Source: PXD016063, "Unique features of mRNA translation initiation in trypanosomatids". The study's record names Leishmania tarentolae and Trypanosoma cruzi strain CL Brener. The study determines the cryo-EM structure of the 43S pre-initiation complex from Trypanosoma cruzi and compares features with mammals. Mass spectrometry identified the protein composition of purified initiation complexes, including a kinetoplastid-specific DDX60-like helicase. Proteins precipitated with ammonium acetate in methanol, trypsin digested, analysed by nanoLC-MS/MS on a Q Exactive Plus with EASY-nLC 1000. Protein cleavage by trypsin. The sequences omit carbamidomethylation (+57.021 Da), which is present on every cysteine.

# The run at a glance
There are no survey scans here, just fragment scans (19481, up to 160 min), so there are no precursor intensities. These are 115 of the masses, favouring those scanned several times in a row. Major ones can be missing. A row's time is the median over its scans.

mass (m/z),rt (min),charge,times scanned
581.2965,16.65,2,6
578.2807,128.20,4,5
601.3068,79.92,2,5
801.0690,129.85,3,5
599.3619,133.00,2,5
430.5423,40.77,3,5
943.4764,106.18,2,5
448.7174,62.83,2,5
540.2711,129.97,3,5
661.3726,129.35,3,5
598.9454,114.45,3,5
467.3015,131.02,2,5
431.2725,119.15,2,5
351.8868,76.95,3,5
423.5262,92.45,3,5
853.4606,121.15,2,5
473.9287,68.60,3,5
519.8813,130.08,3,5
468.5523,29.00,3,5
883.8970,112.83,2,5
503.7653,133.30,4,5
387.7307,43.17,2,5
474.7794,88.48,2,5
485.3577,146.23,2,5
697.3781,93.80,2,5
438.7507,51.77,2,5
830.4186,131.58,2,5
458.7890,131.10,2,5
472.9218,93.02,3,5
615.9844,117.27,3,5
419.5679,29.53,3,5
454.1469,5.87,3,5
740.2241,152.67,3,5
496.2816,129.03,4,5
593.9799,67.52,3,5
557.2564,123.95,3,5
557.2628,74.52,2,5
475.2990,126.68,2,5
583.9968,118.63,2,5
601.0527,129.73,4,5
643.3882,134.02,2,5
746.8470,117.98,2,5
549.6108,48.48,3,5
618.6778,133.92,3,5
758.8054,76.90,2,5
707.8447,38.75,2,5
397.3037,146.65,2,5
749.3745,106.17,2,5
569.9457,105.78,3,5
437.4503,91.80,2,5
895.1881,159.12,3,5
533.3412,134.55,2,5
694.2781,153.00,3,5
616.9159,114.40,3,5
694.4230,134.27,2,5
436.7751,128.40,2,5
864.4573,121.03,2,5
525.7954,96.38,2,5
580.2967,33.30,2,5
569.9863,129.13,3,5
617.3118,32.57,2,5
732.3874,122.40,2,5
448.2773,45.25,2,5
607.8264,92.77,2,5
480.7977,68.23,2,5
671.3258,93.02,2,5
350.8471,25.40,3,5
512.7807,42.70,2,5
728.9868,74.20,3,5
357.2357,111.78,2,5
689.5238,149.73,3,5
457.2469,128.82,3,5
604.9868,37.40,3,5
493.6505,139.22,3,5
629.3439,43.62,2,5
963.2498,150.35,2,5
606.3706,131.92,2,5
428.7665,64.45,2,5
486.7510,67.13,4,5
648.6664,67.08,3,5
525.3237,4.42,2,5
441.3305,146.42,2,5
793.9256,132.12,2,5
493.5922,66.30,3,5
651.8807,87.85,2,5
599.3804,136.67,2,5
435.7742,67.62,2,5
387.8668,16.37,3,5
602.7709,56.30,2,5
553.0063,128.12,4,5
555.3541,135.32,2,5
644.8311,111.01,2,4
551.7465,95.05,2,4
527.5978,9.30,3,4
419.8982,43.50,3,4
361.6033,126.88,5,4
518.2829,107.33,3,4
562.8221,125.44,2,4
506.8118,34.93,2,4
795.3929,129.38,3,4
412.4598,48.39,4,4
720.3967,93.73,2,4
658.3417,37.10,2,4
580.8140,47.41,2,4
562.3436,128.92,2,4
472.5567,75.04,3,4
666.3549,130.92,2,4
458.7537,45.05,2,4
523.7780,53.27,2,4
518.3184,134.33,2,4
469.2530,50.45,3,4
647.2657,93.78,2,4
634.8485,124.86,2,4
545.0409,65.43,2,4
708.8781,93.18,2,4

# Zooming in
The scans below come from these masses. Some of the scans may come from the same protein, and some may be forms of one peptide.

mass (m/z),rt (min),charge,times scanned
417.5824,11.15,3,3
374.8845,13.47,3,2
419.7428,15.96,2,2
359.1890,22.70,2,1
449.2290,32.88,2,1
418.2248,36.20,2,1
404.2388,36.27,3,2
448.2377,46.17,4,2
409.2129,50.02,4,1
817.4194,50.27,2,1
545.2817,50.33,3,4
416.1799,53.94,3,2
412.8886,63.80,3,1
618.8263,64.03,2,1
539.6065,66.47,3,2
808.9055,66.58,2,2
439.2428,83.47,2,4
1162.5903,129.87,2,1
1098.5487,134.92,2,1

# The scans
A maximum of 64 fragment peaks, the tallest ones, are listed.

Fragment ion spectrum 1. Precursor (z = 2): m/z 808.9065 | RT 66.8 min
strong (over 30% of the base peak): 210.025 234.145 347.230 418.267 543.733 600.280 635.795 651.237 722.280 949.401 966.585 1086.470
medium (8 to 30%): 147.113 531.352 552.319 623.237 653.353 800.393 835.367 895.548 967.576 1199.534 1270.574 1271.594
Top hit: (pyro)-QAESDHAINHLAISK (prob. 0.99)
Marked peaks: b12++ at 635.795; b10++ at 543.733; y4 at 418.267; b11++ at 600.280; y2 at 234.145; b6 at 651.237; b10 at 1086.470; b9 at 949.401; y9 at 966.585; y3 at 347.230; b7 at 722.280; y8 at 895.548; y5 at 531.352; prec-NH3++ at 800.393; y10++ at 552.319; b12 at 1270.574; b11 at 1199.534; b8 at 835.367; y12++ at 653.353; y1 at 147.113

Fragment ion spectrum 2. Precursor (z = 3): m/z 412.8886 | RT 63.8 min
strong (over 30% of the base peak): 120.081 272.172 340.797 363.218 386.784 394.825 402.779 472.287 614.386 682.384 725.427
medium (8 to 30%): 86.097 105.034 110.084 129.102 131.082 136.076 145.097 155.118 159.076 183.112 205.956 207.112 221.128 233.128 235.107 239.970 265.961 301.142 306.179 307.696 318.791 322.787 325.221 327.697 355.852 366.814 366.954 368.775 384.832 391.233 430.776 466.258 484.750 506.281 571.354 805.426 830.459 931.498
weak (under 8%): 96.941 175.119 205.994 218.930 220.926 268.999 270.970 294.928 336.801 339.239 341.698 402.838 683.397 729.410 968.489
Top hit: ASFTTDPLKEK (prob. 0.99)
Marked peaks: imm(F) at 120.081; y5 at 614.386; a2 at 131.082; imm(L/I) at 86.097; y8++ at 466.258; y7 at 830.459; b2 at 159.076; y1-H2O at 129.102; y8 at 931.498; y5++ at 307.696; y6 at 729.410

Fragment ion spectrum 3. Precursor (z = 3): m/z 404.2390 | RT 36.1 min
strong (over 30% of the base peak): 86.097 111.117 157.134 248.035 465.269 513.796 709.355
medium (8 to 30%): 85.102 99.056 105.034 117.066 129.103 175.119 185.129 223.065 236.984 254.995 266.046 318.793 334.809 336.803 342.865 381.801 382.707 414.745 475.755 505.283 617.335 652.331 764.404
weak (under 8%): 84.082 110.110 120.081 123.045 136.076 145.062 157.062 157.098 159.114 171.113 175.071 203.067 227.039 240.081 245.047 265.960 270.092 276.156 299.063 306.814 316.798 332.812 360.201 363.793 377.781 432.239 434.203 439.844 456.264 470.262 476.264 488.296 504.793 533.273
Top hit: ALPTQRGIAQR (prob. 0.90)
Marked peaks: y9++ at 513.796; y8++ at 465.269; a2 at 157.134; imm(L/I) at 86.097; y9+++ at 342.865; y9-NH3++ at 505.283; y7++ at 414.745; b2 at 185.129; y1 at 175.119; y9-H2O++ at 504.793; y8-H2O++ at 456.264
Probably co-isolated: GSDSVFEKNAR, 3+, precursor 403.87. Ions: b2 at 145.062; y3 at 360.201; y4 at 488.296; y5 at 617.335; y6 at 764.404

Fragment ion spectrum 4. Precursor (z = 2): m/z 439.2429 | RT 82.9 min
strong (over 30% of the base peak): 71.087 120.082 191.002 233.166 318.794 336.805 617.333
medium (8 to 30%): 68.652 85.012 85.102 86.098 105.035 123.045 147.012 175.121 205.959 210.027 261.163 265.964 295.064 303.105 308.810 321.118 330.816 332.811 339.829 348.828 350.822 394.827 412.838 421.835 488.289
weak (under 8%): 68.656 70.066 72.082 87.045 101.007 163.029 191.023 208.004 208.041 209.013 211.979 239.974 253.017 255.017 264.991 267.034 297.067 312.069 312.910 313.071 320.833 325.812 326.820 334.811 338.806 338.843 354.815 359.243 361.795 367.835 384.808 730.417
Top hit: FLEELAR (prob. 0.98)
Marked peaks: imm(F) at 120.082; y5 at 617.333; a2 at 233.166; imm(L/I) at 86.098; y4 at 488.289; b2 at 261.163; y1 at 175.121; y3 at 359.243; y6 at 730.417

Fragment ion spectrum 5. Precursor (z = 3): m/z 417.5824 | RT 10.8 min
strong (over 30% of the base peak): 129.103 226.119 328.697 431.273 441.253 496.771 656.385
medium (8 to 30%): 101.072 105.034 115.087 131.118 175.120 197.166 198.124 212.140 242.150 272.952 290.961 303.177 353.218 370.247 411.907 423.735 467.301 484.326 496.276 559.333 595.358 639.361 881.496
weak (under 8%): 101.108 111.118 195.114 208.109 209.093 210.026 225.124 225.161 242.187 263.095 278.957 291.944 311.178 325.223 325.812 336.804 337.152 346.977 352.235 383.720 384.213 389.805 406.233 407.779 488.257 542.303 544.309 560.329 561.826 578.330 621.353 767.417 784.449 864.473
Top hit: KLQPQPQKQR (prob. 0.99)
Marked peaks: y5 at 656.385; internal QP at 226.119; y8-NH3++ at 496.771; y7++ at 441.253; y5++ at 328.697; y3 at 431.273; y7 at 881.496; prec-NH3+++ at 411.907; b3 at 370.247; imm(Q) at 101.072; y4 at 559.333; internal LQ at 242.150; b3-NH3 at 353.218; b5 at 595.358; y2 at 303.177; internal QP-CO at 198.124; b4 at 467.301; y1 at 175.120; y5-NH3 at 639.361; b3-H2O at 352.235; b5-NH3 at 578.330; y6-NH3++ at 384.213; y9++ at 561.826; y7-NH3 at 864.473; y4-NH3 at 542.303; a1 at 101.108; b2 at 242.187; y6 at 784.449; b2-NH3 at 225.161; y6-NH3 at 767.417

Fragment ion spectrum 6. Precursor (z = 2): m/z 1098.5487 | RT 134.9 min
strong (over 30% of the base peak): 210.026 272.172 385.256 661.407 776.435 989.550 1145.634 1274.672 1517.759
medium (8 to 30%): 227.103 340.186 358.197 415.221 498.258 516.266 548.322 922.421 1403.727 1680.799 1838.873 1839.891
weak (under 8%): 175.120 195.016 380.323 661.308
Top hit: (ac)-TTIGTYNEEGVNVDLYIPR (prob. 0.99)
Marked peaks: y2 at 272.172; y3 at 385.256; y8 at 989.550; y10 at 1145.634; y6 at 776.435; y11 at 1274.672; y13 at 1517.759; y5 at 661.407; y12 at 1403.727; b4 at 415.221; y4 at 548.322; b3-H2O at 340.186; y16 isotope at 1839.891; b3 at 358.197; b5-H2O at 498.258; y14 at 1680.799; b5 at 516.266; b2-H2O at 227.103; y16 at 1838.873; b8 at 922.421; b6-H2O at 661.308; y1 at 175.120

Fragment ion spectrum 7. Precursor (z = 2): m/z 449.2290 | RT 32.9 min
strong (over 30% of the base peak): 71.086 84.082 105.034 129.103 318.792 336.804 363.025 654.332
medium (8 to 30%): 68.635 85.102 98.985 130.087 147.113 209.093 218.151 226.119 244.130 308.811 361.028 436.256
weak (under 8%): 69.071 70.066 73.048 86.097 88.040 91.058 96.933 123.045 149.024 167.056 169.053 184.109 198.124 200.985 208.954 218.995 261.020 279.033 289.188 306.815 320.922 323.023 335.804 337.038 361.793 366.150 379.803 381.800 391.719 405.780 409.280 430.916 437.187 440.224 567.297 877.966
Top hit: DKSMFAAK (prob. 0.99)
Marked peaks: y1-H2O at 129.103; imm(K-NH3) at 84.082; y6 at 654.332; b2-H2O at 226.119; y1 at 147.113; y2 at 218.151; y1-NH3 at 130.087; y4 at 436.256; b2 at 244.130; prec-H2O++ at 440.224; y3 at 289.188; internal SMF at 366.150; y7++ at 391.719; y5 at 567.297; internal SMFA at 437.187; a1 at 88.040

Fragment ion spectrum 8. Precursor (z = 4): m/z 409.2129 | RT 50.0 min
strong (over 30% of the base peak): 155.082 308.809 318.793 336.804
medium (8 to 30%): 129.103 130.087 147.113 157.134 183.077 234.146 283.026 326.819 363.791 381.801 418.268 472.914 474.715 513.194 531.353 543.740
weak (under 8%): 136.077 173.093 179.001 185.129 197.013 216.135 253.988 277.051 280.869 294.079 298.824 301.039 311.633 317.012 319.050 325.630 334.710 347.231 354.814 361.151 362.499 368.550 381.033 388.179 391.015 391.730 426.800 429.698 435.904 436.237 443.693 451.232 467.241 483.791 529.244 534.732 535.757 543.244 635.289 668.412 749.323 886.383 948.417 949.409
Against scan 1, this peptide measures about 17.02 Da heavier. Shared peaks include scan 1's y1, y2, y3, y4 and y5.
Top hit: QAESDHAINHLAISK (prob. 0.99)
Marked peaks: y2 at 234.146; y4 at 418.268; y1-H2O at 129.103; y1-NH3 at 130.087; y1 at 147.113; y5 at 531.353; b2-NH3 at 183.077; b9-H2O++ at 474.715; b10-NH3++ at 543.740; b5-H2O at 513.194; y12+++ isotope at 436.237; y3 at 347.231; b10-H2O++ at 543.244; b9-NH3 at 949.409; y2-H2O at 216.135; y12+++ at 435.904; b6-H2O++ at 325.630; b7-H2O++ at 361.151; y9++ at 483.791; y10+++ at 368.550; b9-H2O at 948.417; y6++ at 334.710; y7++ at 391.730; y6 at 668.412

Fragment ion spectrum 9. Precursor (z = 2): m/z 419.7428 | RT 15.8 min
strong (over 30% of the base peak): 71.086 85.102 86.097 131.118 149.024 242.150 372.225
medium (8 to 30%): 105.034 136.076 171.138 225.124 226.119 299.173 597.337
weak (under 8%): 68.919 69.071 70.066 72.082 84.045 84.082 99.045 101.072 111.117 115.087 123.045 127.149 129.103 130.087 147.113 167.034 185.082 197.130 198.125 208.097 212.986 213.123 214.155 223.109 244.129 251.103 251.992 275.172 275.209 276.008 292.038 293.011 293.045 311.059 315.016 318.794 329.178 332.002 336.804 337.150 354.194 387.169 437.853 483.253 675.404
Top hit: LQPQPQK (prob. 0.80)
Marked peaks: imm(L/I) at 86.097; y3 at 372.225; b2 at 242.150; y5 at 597.337; b2-NH3 at 225.124; y5++ at 299.173; imm(P) at 70.066; y1-H2O at 129.103; y1 at 147.113; y4-NH3 at 483.253; a2 at 214.155; y2 at 275.172; imm(K-NH3) at 84.082; imm(Q) at 101.072; y1-NH3 at 130.087; imm(Q-NH3) at 84.045

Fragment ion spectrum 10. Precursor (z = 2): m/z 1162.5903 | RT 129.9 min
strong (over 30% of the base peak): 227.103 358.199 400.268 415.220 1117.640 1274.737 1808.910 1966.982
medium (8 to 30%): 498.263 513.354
Relative to scan 6, the neutral mass is about 128.08 Da heavier. The peaks in common include that scan's b3 and b4. Moved by the same mass: that scan's y8 to 1117.640 (y9 here), y14 to 1808.910 (y15 here), y16 to 1966.982 (y17 here).
Top hit: (ac)-TTIGTYNEEGVNVDLYIPRK (prob. 0.90)
Marked peaks: y3 at 400.268; y17 at 1966.982; y9 at 1117.640; b4 at 415.220; y15 at 1808.910; b2-H2O at 227.103; b3 at 358.199; y4 at 513.354; b5-H2O at 498.263

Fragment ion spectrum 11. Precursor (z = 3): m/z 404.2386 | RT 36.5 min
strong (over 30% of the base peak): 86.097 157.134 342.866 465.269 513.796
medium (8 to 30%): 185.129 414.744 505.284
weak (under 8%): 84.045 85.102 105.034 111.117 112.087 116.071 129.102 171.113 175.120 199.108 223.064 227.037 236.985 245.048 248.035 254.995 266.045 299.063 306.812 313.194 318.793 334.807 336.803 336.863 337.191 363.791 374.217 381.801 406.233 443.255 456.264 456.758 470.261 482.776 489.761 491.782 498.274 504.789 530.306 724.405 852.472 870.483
Same precursor as scan 3 and at about the same time. Shared peaks include scan 3's b2, y1, y7++, y8++, y9++ and y9+++.
Top hit: ALPTQRGIAQR (prob. 0.99)
Marked peaks: y9++ at 513.796; y8++ at 465.269; a2 at 157.134; y9+++ at 342.866; imm(L/I) at 86.097; y7++ at 414.744; y9-NH3++ at 505.284; b2 at 185.129; y1 at 175.120; y9-H2O++ at 504.789; internal GI at 171.113; y8-H2O++ at 456.264; y3 at 374.217; y8-NH3++ at 456.758; internal PT at 199.108; y7-NH3++ at 406.233; imm(R-NH3) at 112.087; imm(Q-NH3) at 84.045

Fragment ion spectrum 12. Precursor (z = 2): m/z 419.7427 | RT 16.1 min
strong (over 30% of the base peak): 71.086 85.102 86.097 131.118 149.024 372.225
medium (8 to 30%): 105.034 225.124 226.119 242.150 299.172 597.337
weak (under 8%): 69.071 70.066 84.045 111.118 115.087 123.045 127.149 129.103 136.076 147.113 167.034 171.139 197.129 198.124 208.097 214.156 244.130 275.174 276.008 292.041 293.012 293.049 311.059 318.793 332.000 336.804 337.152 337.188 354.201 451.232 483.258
Top hit: LQPQPQK (prob. 0.85)
Marked peaks: imm(L/I) at 86.097; y3 at 372.225; y5 at 597.337; b2 at 242.150; internal QP at 226.119; b2-NH3 at 225.124; y5++ at 299.172; imm(P) at 70.066; a2 at 214.156; y1-H2O at 129.103; y1 at 147.113; internal QPQP at 451.232; internal QP-CO at 198.124; y2 at 275.174; imm(Q-NH3) at 84.045; y4-NH3 at 483.258

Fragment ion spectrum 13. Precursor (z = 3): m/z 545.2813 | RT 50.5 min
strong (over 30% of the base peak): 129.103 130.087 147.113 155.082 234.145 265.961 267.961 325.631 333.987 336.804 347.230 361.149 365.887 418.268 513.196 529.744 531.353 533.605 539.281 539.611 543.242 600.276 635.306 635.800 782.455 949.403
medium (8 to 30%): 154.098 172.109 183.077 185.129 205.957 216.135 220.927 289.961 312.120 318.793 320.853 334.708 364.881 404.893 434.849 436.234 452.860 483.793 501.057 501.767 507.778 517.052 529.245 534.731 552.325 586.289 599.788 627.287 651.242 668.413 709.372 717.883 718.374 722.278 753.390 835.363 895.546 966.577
Same neutral mass as scan 8, at another charge and at about the same time. Recurring here: scan 8's y1, y2, y3, y4, y5, y6, y6++ and y9++.
Top hit: QAESDHAINHLAISK (prob. 0.99)
Marked peaks: prec-NH3+++ at 539.611; y2 at 234.145; y1-H2O at 129.103; prec-H2O+++ at 539.281; b6-H2O++ at 325.631; y4 at 418.268; b12-NH3++ at 635.800; y1 at 147.113; y1-NH3 at 130.087; b5-H2O at 513.196; b9-NH3 at 949.403; b10-H2O++ at 543.242; b12-H2O++ at 635.306; y5 at 531.353; b11-NH3++ at 600.276; b7-H2O++ at 361.149; y3 at 347.230; y7 at 782.455; y2-H2O at 216.135; y10++ at 552.325; b2-NH3 at 183.077; y8 at 895.546; a2 at 172.109; b7-NH3 at 722.278; b11-H2O++ at 599.788; y6 at 668.413; y9 at 966.577; y9++ at 483.793; b3-NH3 at 312.120; y6++ at 334.708; b6-NH3 at 651.242; y14++ at 753.390; internal AI at 185.129; b8-NH3 at 835.363; internal HAIN at 436.234

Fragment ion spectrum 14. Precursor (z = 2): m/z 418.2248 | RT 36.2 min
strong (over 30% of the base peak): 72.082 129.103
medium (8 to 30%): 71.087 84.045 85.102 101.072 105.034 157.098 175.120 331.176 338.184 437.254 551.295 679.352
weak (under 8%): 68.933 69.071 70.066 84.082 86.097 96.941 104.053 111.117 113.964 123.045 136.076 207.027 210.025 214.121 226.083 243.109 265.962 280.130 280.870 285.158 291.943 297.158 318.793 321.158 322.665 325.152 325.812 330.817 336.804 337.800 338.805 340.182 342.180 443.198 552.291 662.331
Top hit: GVQNVYR (prob. 0.99)
Marked peaks: a2 at 129.103; imm(V) at 72.082; imm(Q) at 101.072; y2 at 338.184; y1 at 175.120; y5 at 679.352; b2 at 157.098; y4 at 551.295; imm(Q-NH3) at 84.045; y3 at 437.254; y5-NH3 at 662.331; imm(Y) at 136.076; y2-NH3 at 321.158; internal QN at 243.109; y5++ at 340.182; b3 at 285.158; internal VQN at 342.180; internal NV at 214.121

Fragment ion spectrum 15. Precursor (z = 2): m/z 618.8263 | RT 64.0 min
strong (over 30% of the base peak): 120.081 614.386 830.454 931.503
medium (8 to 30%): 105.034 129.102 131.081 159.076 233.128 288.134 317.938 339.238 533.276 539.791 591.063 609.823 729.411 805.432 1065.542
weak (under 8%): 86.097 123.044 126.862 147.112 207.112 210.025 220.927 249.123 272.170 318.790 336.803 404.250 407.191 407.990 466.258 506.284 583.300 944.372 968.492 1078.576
Same neutral mass as scan 2, at another charge and at about the same time. The peaks in common include scan 2's b2, y5, y6, y7, y8 and y8++.
Top hit: ASFTTDPLKEK (prob. 0.99)
Marked peaks: imm(F) at 120.081; y5 at 614.386; y8 at 931.503; y7 at 830.454; y1-H2O at 129.102; b3-H2O at 288.134; y9++ at 539.791; b2 at 159.076; internal PLK at 339.238; prec-H2O++ at 609.823; a2 at 131.081; y6 at 729.411; internal FT at 249.123; y1 at 147.112; y3 at 404.250; y9 at 1078.576; b4 at 407.191; y10++ at 583.300; y8++ at 466.258; imm(L/I) at 86.097

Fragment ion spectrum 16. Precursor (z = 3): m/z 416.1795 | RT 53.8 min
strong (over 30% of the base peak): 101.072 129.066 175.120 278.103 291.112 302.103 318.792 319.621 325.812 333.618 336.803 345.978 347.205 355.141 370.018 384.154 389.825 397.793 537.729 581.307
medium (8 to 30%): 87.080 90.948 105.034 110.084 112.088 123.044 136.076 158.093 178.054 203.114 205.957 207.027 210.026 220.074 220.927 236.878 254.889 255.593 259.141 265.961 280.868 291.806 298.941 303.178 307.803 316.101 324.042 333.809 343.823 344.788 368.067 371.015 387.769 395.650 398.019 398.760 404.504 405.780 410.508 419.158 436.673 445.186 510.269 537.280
Top hit: no reliable match

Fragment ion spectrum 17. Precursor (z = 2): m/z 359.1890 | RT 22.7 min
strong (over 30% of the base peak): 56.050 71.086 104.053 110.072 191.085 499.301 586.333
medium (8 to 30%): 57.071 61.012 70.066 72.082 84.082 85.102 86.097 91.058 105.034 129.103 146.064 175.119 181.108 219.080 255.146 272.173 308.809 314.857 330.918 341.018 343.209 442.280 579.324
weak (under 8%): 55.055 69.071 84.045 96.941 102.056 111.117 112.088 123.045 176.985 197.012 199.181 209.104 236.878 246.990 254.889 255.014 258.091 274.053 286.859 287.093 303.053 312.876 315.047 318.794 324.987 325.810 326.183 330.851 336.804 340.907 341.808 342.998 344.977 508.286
Top hit: MSGVAPR (prob. 0.99)
Marked peaks: imm(M) at 104.053; y6 at 586.333; y5 at 499.301; a2 at 191.085; imm(P) at 70.066; y3 at 343.209; y2-NH3 at 255.146; imm(V) at 72.082; y1 at 175.119; y2 at 272.173; b2 at 219.080; y4 at 442.280; b3-H2O at 258.091; y3-NH3 at 326.183; imm(R-NH3) at 112.088

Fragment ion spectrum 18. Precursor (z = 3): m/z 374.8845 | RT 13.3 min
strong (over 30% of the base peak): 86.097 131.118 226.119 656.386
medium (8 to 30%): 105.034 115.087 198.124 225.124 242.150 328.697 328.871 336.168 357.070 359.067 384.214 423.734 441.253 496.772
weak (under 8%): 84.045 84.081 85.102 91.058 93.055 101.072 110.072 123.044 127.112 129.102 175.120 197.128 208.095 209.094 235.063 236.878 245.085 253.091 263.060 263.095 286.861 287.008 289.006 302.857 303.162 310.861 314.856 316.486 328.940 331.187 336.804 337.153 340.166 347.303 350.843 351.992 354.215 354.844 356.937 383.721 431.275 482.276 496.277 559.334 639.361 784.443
Relative to scan 5, the neutral mass is about 128.09 Da lighter. The peaks in common include that scan's y1, y3, y4, y5, y5++, y6 and y7++. Shifted by that mass: that scan's b3 to 242.150 (b2 here).
Top hit: LQPQPQKQR (prob. 0.99)
Marked peaks: y5 at 656.386; imm(L/I) at 86.097; internal QP at 226.119; y7++ at 441.253; y5++ at 328.697; internal QP-CO at 198.124; b2 at 242.150; y8-NH3++ at 496.772; b2-NH3 at 225.124; y6-NH3++ at 384.214; y1 at 175.120; y6 at 784.443; imm(Q) at 101.072; y3 at 431.275; imm(Q-NH3) at 84.045; y5-NH3 at 639.361; y4 at 559.334; imm(K-NH3) at 84.081; internal PQK at 354.215; internal QPQK at 482.276

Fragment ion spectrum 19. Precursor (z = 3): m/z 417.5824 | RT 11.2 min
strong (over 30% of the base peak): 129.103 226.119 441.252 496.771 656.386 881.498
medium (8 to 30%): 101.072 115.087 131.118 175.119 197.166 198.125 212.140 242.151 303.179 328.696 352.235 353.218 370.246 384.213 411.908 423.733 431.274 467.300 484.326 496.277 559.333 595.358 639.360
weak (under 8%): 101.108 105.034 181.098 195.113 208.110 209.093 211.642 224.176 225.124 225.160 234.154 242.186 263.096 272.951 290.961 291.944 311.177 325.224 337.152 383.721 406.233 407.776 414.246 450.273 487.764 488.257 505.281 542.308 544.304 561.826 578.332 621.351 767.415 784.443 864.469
Same precursor as scan 5 and at about the same time. Recurring here: scan 5's y3, y4, y5, y5++, y6, y7, y7++ and y9++.
Top hit: KLQPQPQKQR (prob. 0.99)
Marked peaks: y5 at 656.386; y8-NH3++ at 496.771; internal QP at 226.119; y7++ at 441.252; y7 at 881.498; y5++ at 328.696; prec-NH3+++ at 411.908; y3 at 431.274; b3 at 370.246; b3-NH3 at 353.218; internal LQ at 242.151; imm(Q) at 101.072; y4 at 559.333; y1 at 175.119; b5 at 595.358; y2 at 303.179; b4 at 467.300; internal QP-CO at 198.125; b3-H2O at 352.235; y6-NH3++ at 384.213; y5-NH3 at 639.360; y9++ at 561.826; b5-NH3 at 578.332; a1 at 101.108; y4-NH3 at 542.308; b2 at 242.186; y6-NH3 at 767.415; b2-NH3 at 225.160; b2-H2O at 224.176; y6 at 784.443; y7-NH3 at 864.469; y8++ at 505.281; y3-NH3 at 414.246; b4-NH3 at 450.273; b4++ at 234.154

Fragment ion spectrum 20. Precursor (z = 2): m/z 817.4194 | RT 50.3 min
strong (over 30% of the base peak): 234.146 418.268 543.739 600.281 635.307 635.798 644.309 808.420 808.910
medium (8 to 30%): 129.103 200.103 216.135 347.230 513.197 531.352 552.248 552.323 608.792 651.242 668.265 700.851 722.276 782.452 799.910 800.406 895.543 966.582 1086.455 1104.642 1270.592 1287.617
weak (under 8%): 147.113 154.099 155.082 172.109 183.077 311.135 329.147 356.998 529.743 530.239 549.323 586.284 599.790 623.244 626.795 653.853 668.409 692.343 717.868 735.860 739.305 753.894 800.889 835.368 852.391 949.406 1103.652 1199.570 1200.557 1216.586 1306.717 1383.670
The same neutral mass as scan 8, in a different charge state and at about the same time. Shared peaks include that scan's y1, y2, y3, y4, y5 and y6.
Top hit: QAESDHAINHLAISK (prob. 0.99)
Marked peaks: prec-NH3++ at 808.910; b12-NH3++ at 635.798; y2 at 234.146; y4 at 418.268; b10-NH3++ at 543.739; prec-H2O++ at 808.420; b11-NH3++ at 600.281; b12++ at 644.309; b12-H2O++ at 635.307; y3 at 347.230; b10-NH3 at 1086.455; y7 at 782.452; b6-NH3 at 651.242; b10++ at 552.248; b11++ at 608.792; b12-NH3 at 1270.592; y1-H2O at 129.103; b5-H2O at 513.197; y9 at 966.582; y8 at 895.543; b7-NH3 at 722.276; y2-H2O at 216.135; y10++ at 552.323; b13++ at 700.851; y5 at 531.352; b6 at 668.265; b2 at 200.103; b12 at 1287.617; b9-NH3 at 949.406; b8 at 852.391; y1 at 147.113; b13-NH3++ at 692.343; b11-H2O++ at 599.790; y6 at 668.409; b13-NH3 at 1383.670; b7 at 739.305; b8-NH3 at 835.368; b3 at 329.147; b11 at 1216.586; b14-NH3++ at 735.860; y13++ at 717.868; a2 at 172.109; b3-H2O at 311.135; b2-NH3 at 183.077

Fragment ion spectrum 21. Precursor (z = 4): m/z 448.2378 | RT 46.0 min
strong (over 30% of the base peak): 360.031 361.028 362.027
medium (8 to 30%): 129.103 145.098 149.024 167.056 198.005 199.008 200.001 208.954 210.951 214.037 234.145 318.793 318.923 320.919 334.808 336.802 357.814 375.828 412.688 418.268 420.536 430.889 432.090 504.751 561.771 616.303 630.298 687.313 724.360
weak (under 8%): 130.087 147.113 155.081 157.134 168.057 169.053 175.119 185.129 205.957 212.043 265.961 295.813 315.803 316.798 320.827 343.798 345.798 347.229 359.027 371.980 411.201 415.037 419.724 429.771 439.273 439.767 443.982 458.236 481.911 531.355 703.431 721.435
Against scan 20, the neutral mass is about 156.10 Da heavier. The peaks in common include scan 20's y1, y2, y3, y4 and y5. Moved by the same mass, divided by the ion's charge: scan 20's b10++ to 630.298 (b11++ here).
Top hit: RQAESDHAINHLAISK (prob. 0.99)
Marked peaks: y2 at 234.145; y4 at 418.268; b10++ at 561.771; y1-H2O at 129.103; b6 at 687.313; b11++ at 630.298; b7++ at 412.688; b11+++ at 420.536; b9++ at 504.751; y1 at 147.113; y8-NH3++ at 439.767; y5 at 531.355; b12+++ at 458.236; y1-NH3 at 130.087; y8-H2O++ at 439.273; b13+++ at 481.911; y3 at 347.229; prec-NH3++++ at 443.982

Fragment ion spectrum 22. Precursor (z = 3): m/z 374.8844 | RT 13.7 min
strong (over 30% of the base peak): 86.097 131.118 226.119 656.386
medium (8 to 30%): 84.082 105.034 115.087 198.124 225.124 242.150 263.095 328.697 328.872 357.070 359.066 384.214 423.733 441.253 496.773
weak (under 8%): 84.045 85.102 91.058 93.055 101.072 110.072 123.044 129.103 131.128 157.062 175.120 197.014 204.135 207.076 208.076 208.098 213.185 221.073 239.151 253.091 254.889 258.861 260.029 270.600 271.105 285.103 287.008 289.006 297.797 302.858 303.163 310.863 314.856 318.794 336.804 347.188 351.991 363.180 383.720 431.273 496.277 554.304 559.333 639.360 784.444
Same precursor as scan 18 and at about the same time. Shared peaks include scan 18's b2, y1, y3, y4, y5, y5++, y6 and y7++.
Top hit: LQPQPQKQR (prob. 0.99)
Marked peaks: y5 at 656.386; imm(L/I) at 86.097; internal QP at 226.119; y7++ at 441.253; y5++ at 328.697; internal QP-CO at 198.124; b2 at 242.150; imm(K-NH3) at 84.082; y8-NH3++ at 496.773; y6-NH3++ at 384.214; b2-NH3 at 225.124; imm(Q) at 101.072; imm(Q-NH3) at 84.045; y3 at 431.273; y1 at 175.120; y5-NH3 at 639.360; y4 at 559.333; y6 at 784.444

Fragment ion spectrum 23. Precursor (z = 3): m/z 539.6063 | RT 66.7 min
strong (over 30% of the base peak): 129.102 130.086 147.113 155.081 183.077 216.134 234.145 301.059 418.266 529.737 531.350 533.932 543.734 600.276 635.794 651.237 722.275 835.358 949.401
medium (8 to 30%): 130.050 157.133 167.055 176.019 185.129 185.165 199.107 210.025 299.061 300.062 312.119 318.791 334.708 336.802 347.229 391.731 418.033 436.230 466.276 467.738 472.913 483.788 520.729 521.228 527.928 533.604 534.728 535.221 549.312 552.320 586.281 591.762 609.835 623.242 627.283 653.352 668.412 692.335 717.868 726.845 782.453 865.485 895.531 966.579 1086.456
Same neutral mass as scan 1, at another charge and at about the same time. Shared peaks include that scan's y2, y3, y4, y5, y8, y9, y10++ and y12++.
Top hit: (pyro)-QAESDHAINHLAISK (prob. 0.99)
Marked peaks: y2 at 234.145; b10++ at 543.734; b9 at 949.401; b12++ at 635.794; y4 at 418.266; y1-H2O at 129.102; y5 at 531.350; y1 at 147.113; y1-NH3 at 130.086; b11++ at 600.276; prec-NH3+++ at 533.932; b7 at 722.275; a2 at 155.081; b8 at 835.358; b6 at 651.237; b2 at 183.077; y2-H2O at 216.134; y10++ at 552.320; prec-H2O+++ at 533.604; y6++ at 334.708; y3 at 347.229; b3 at 312.119; y12++ at 653.352; b10 at 1086.456; y7 at 782.453; b12-NH3++ at 627.283; internal AI at 185.129; y7++ at 391.731; y6 at 668.412; y11++ at 609.835; internal HAIN at 436.230; a6 at 623.242; b10-NH3++ at 535.221; b10-H2O++ at 534.728; y8 at 895.531; internal AI-CO at 157.133; b13++ at 692.335; b14-H2O++ at 726.845; y9++ at 483.788; y9 at 966.579; b11-NH3++ at 591.762; y13++ at 717.868

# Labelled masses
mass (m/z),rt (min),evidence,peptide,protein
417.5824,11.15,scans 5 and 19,KLQPQPQKQR,"40S ribosomal protein S21, putative (Q4E3L9)"
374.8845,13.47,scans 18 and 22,LQPQPQKQR,"40S ribosomal protein S21, putative (Q4E3L9)"
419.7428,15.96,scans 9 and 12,LQPQPQK,"40S ribosomal protein S21, putative (Q4E3L9)"
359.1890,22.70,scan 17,MSGVAPR,39S ribosomal protein L28 (Q4CUQ6)
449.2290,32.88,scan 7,DKSMFAAK,Uncharacterized protein (Q4DRU1)
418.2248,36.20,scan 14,GVQNVYR,39S ribosomal protein L28 (Q4CUQ6)
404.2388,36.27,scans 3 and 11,ALPTQRGIAQR,"a variant or close relative of 40S ribosomal protein S21, putative (Q4E3L9)"
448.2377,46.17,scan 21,RQAESDHAINHLAISK,"40S ribosomal protein S21, putative (Q4E3L9)"
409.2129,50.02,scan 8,QAESDHAINHLAISK,"40S ribosomal protein S21, putative (Q4E3L9)"
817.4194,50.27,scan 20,QAESDHAINHLAISK,"40S ribosomal protein S21, putative (Q4E3L9)"
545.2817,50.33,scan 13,QAESDHAINHLAISK,"40S ribosomal protein S21, putative (Q4E3L9)"
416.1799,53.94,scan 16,unknown,-
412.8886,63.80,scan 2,ASFTTDPLKEK,Uncharacterized protein (Q4DRU1)
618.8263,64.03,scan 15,ASFTTDPLKEK,Uncharacterized protein (Q4DRU1)
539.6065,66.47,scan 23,(pyro)-QAESDHAINHLAISK,"40S ribosomal protein S21, putative (Q4E3L9)"
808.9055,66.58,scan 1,(pyro)-QAESDHAINHLAISK,"40S ribosomal protein S21, putative (Q4E3L9)"
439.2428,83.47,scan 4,FLEELAR,39S ribosomal protein L28 (Q4CUQ6)
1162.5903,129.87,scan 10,(ac)-TTIGTYNEEGVNVDLYIPRK,"40S ribosomal protein S21, putative (Q4E3L9)"
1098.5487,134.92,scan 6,(ac)-TTIGTYNEEGVNVDLYIPR,"40S ribosomal protein S21, putative (Q4E3L9)"

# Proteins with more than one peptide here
- Scans 1, 3, 5, 6, 8, 10, 11, 12, 13, 18, 19, 20, 21, 22 and 23: 8 peptides of 40S ribosomal protein S21, putative (Tc00.1047053510101.430, Q4E3L9, Trypanosoma cruzi) or of its close relatives. Scan 9 may belong here too.
- Scans 2, 7 and 15: 2 peptides of Uncharacterized protein (Tc00.1047053510943.36, Q4DRU1, Trypanosoma cruzi). These scans cover residues 10-17 and 37-47 of its 308 residues.
- Scans 4, 14 and 17: 3 peptides of 39S ribosomal protein L28 (Tc00.1047053511735.50, Q4CUQ6, Trypanosoma cruzi). These scans cover residues 132-138, 166-172 and 286-292 of its 313 residues.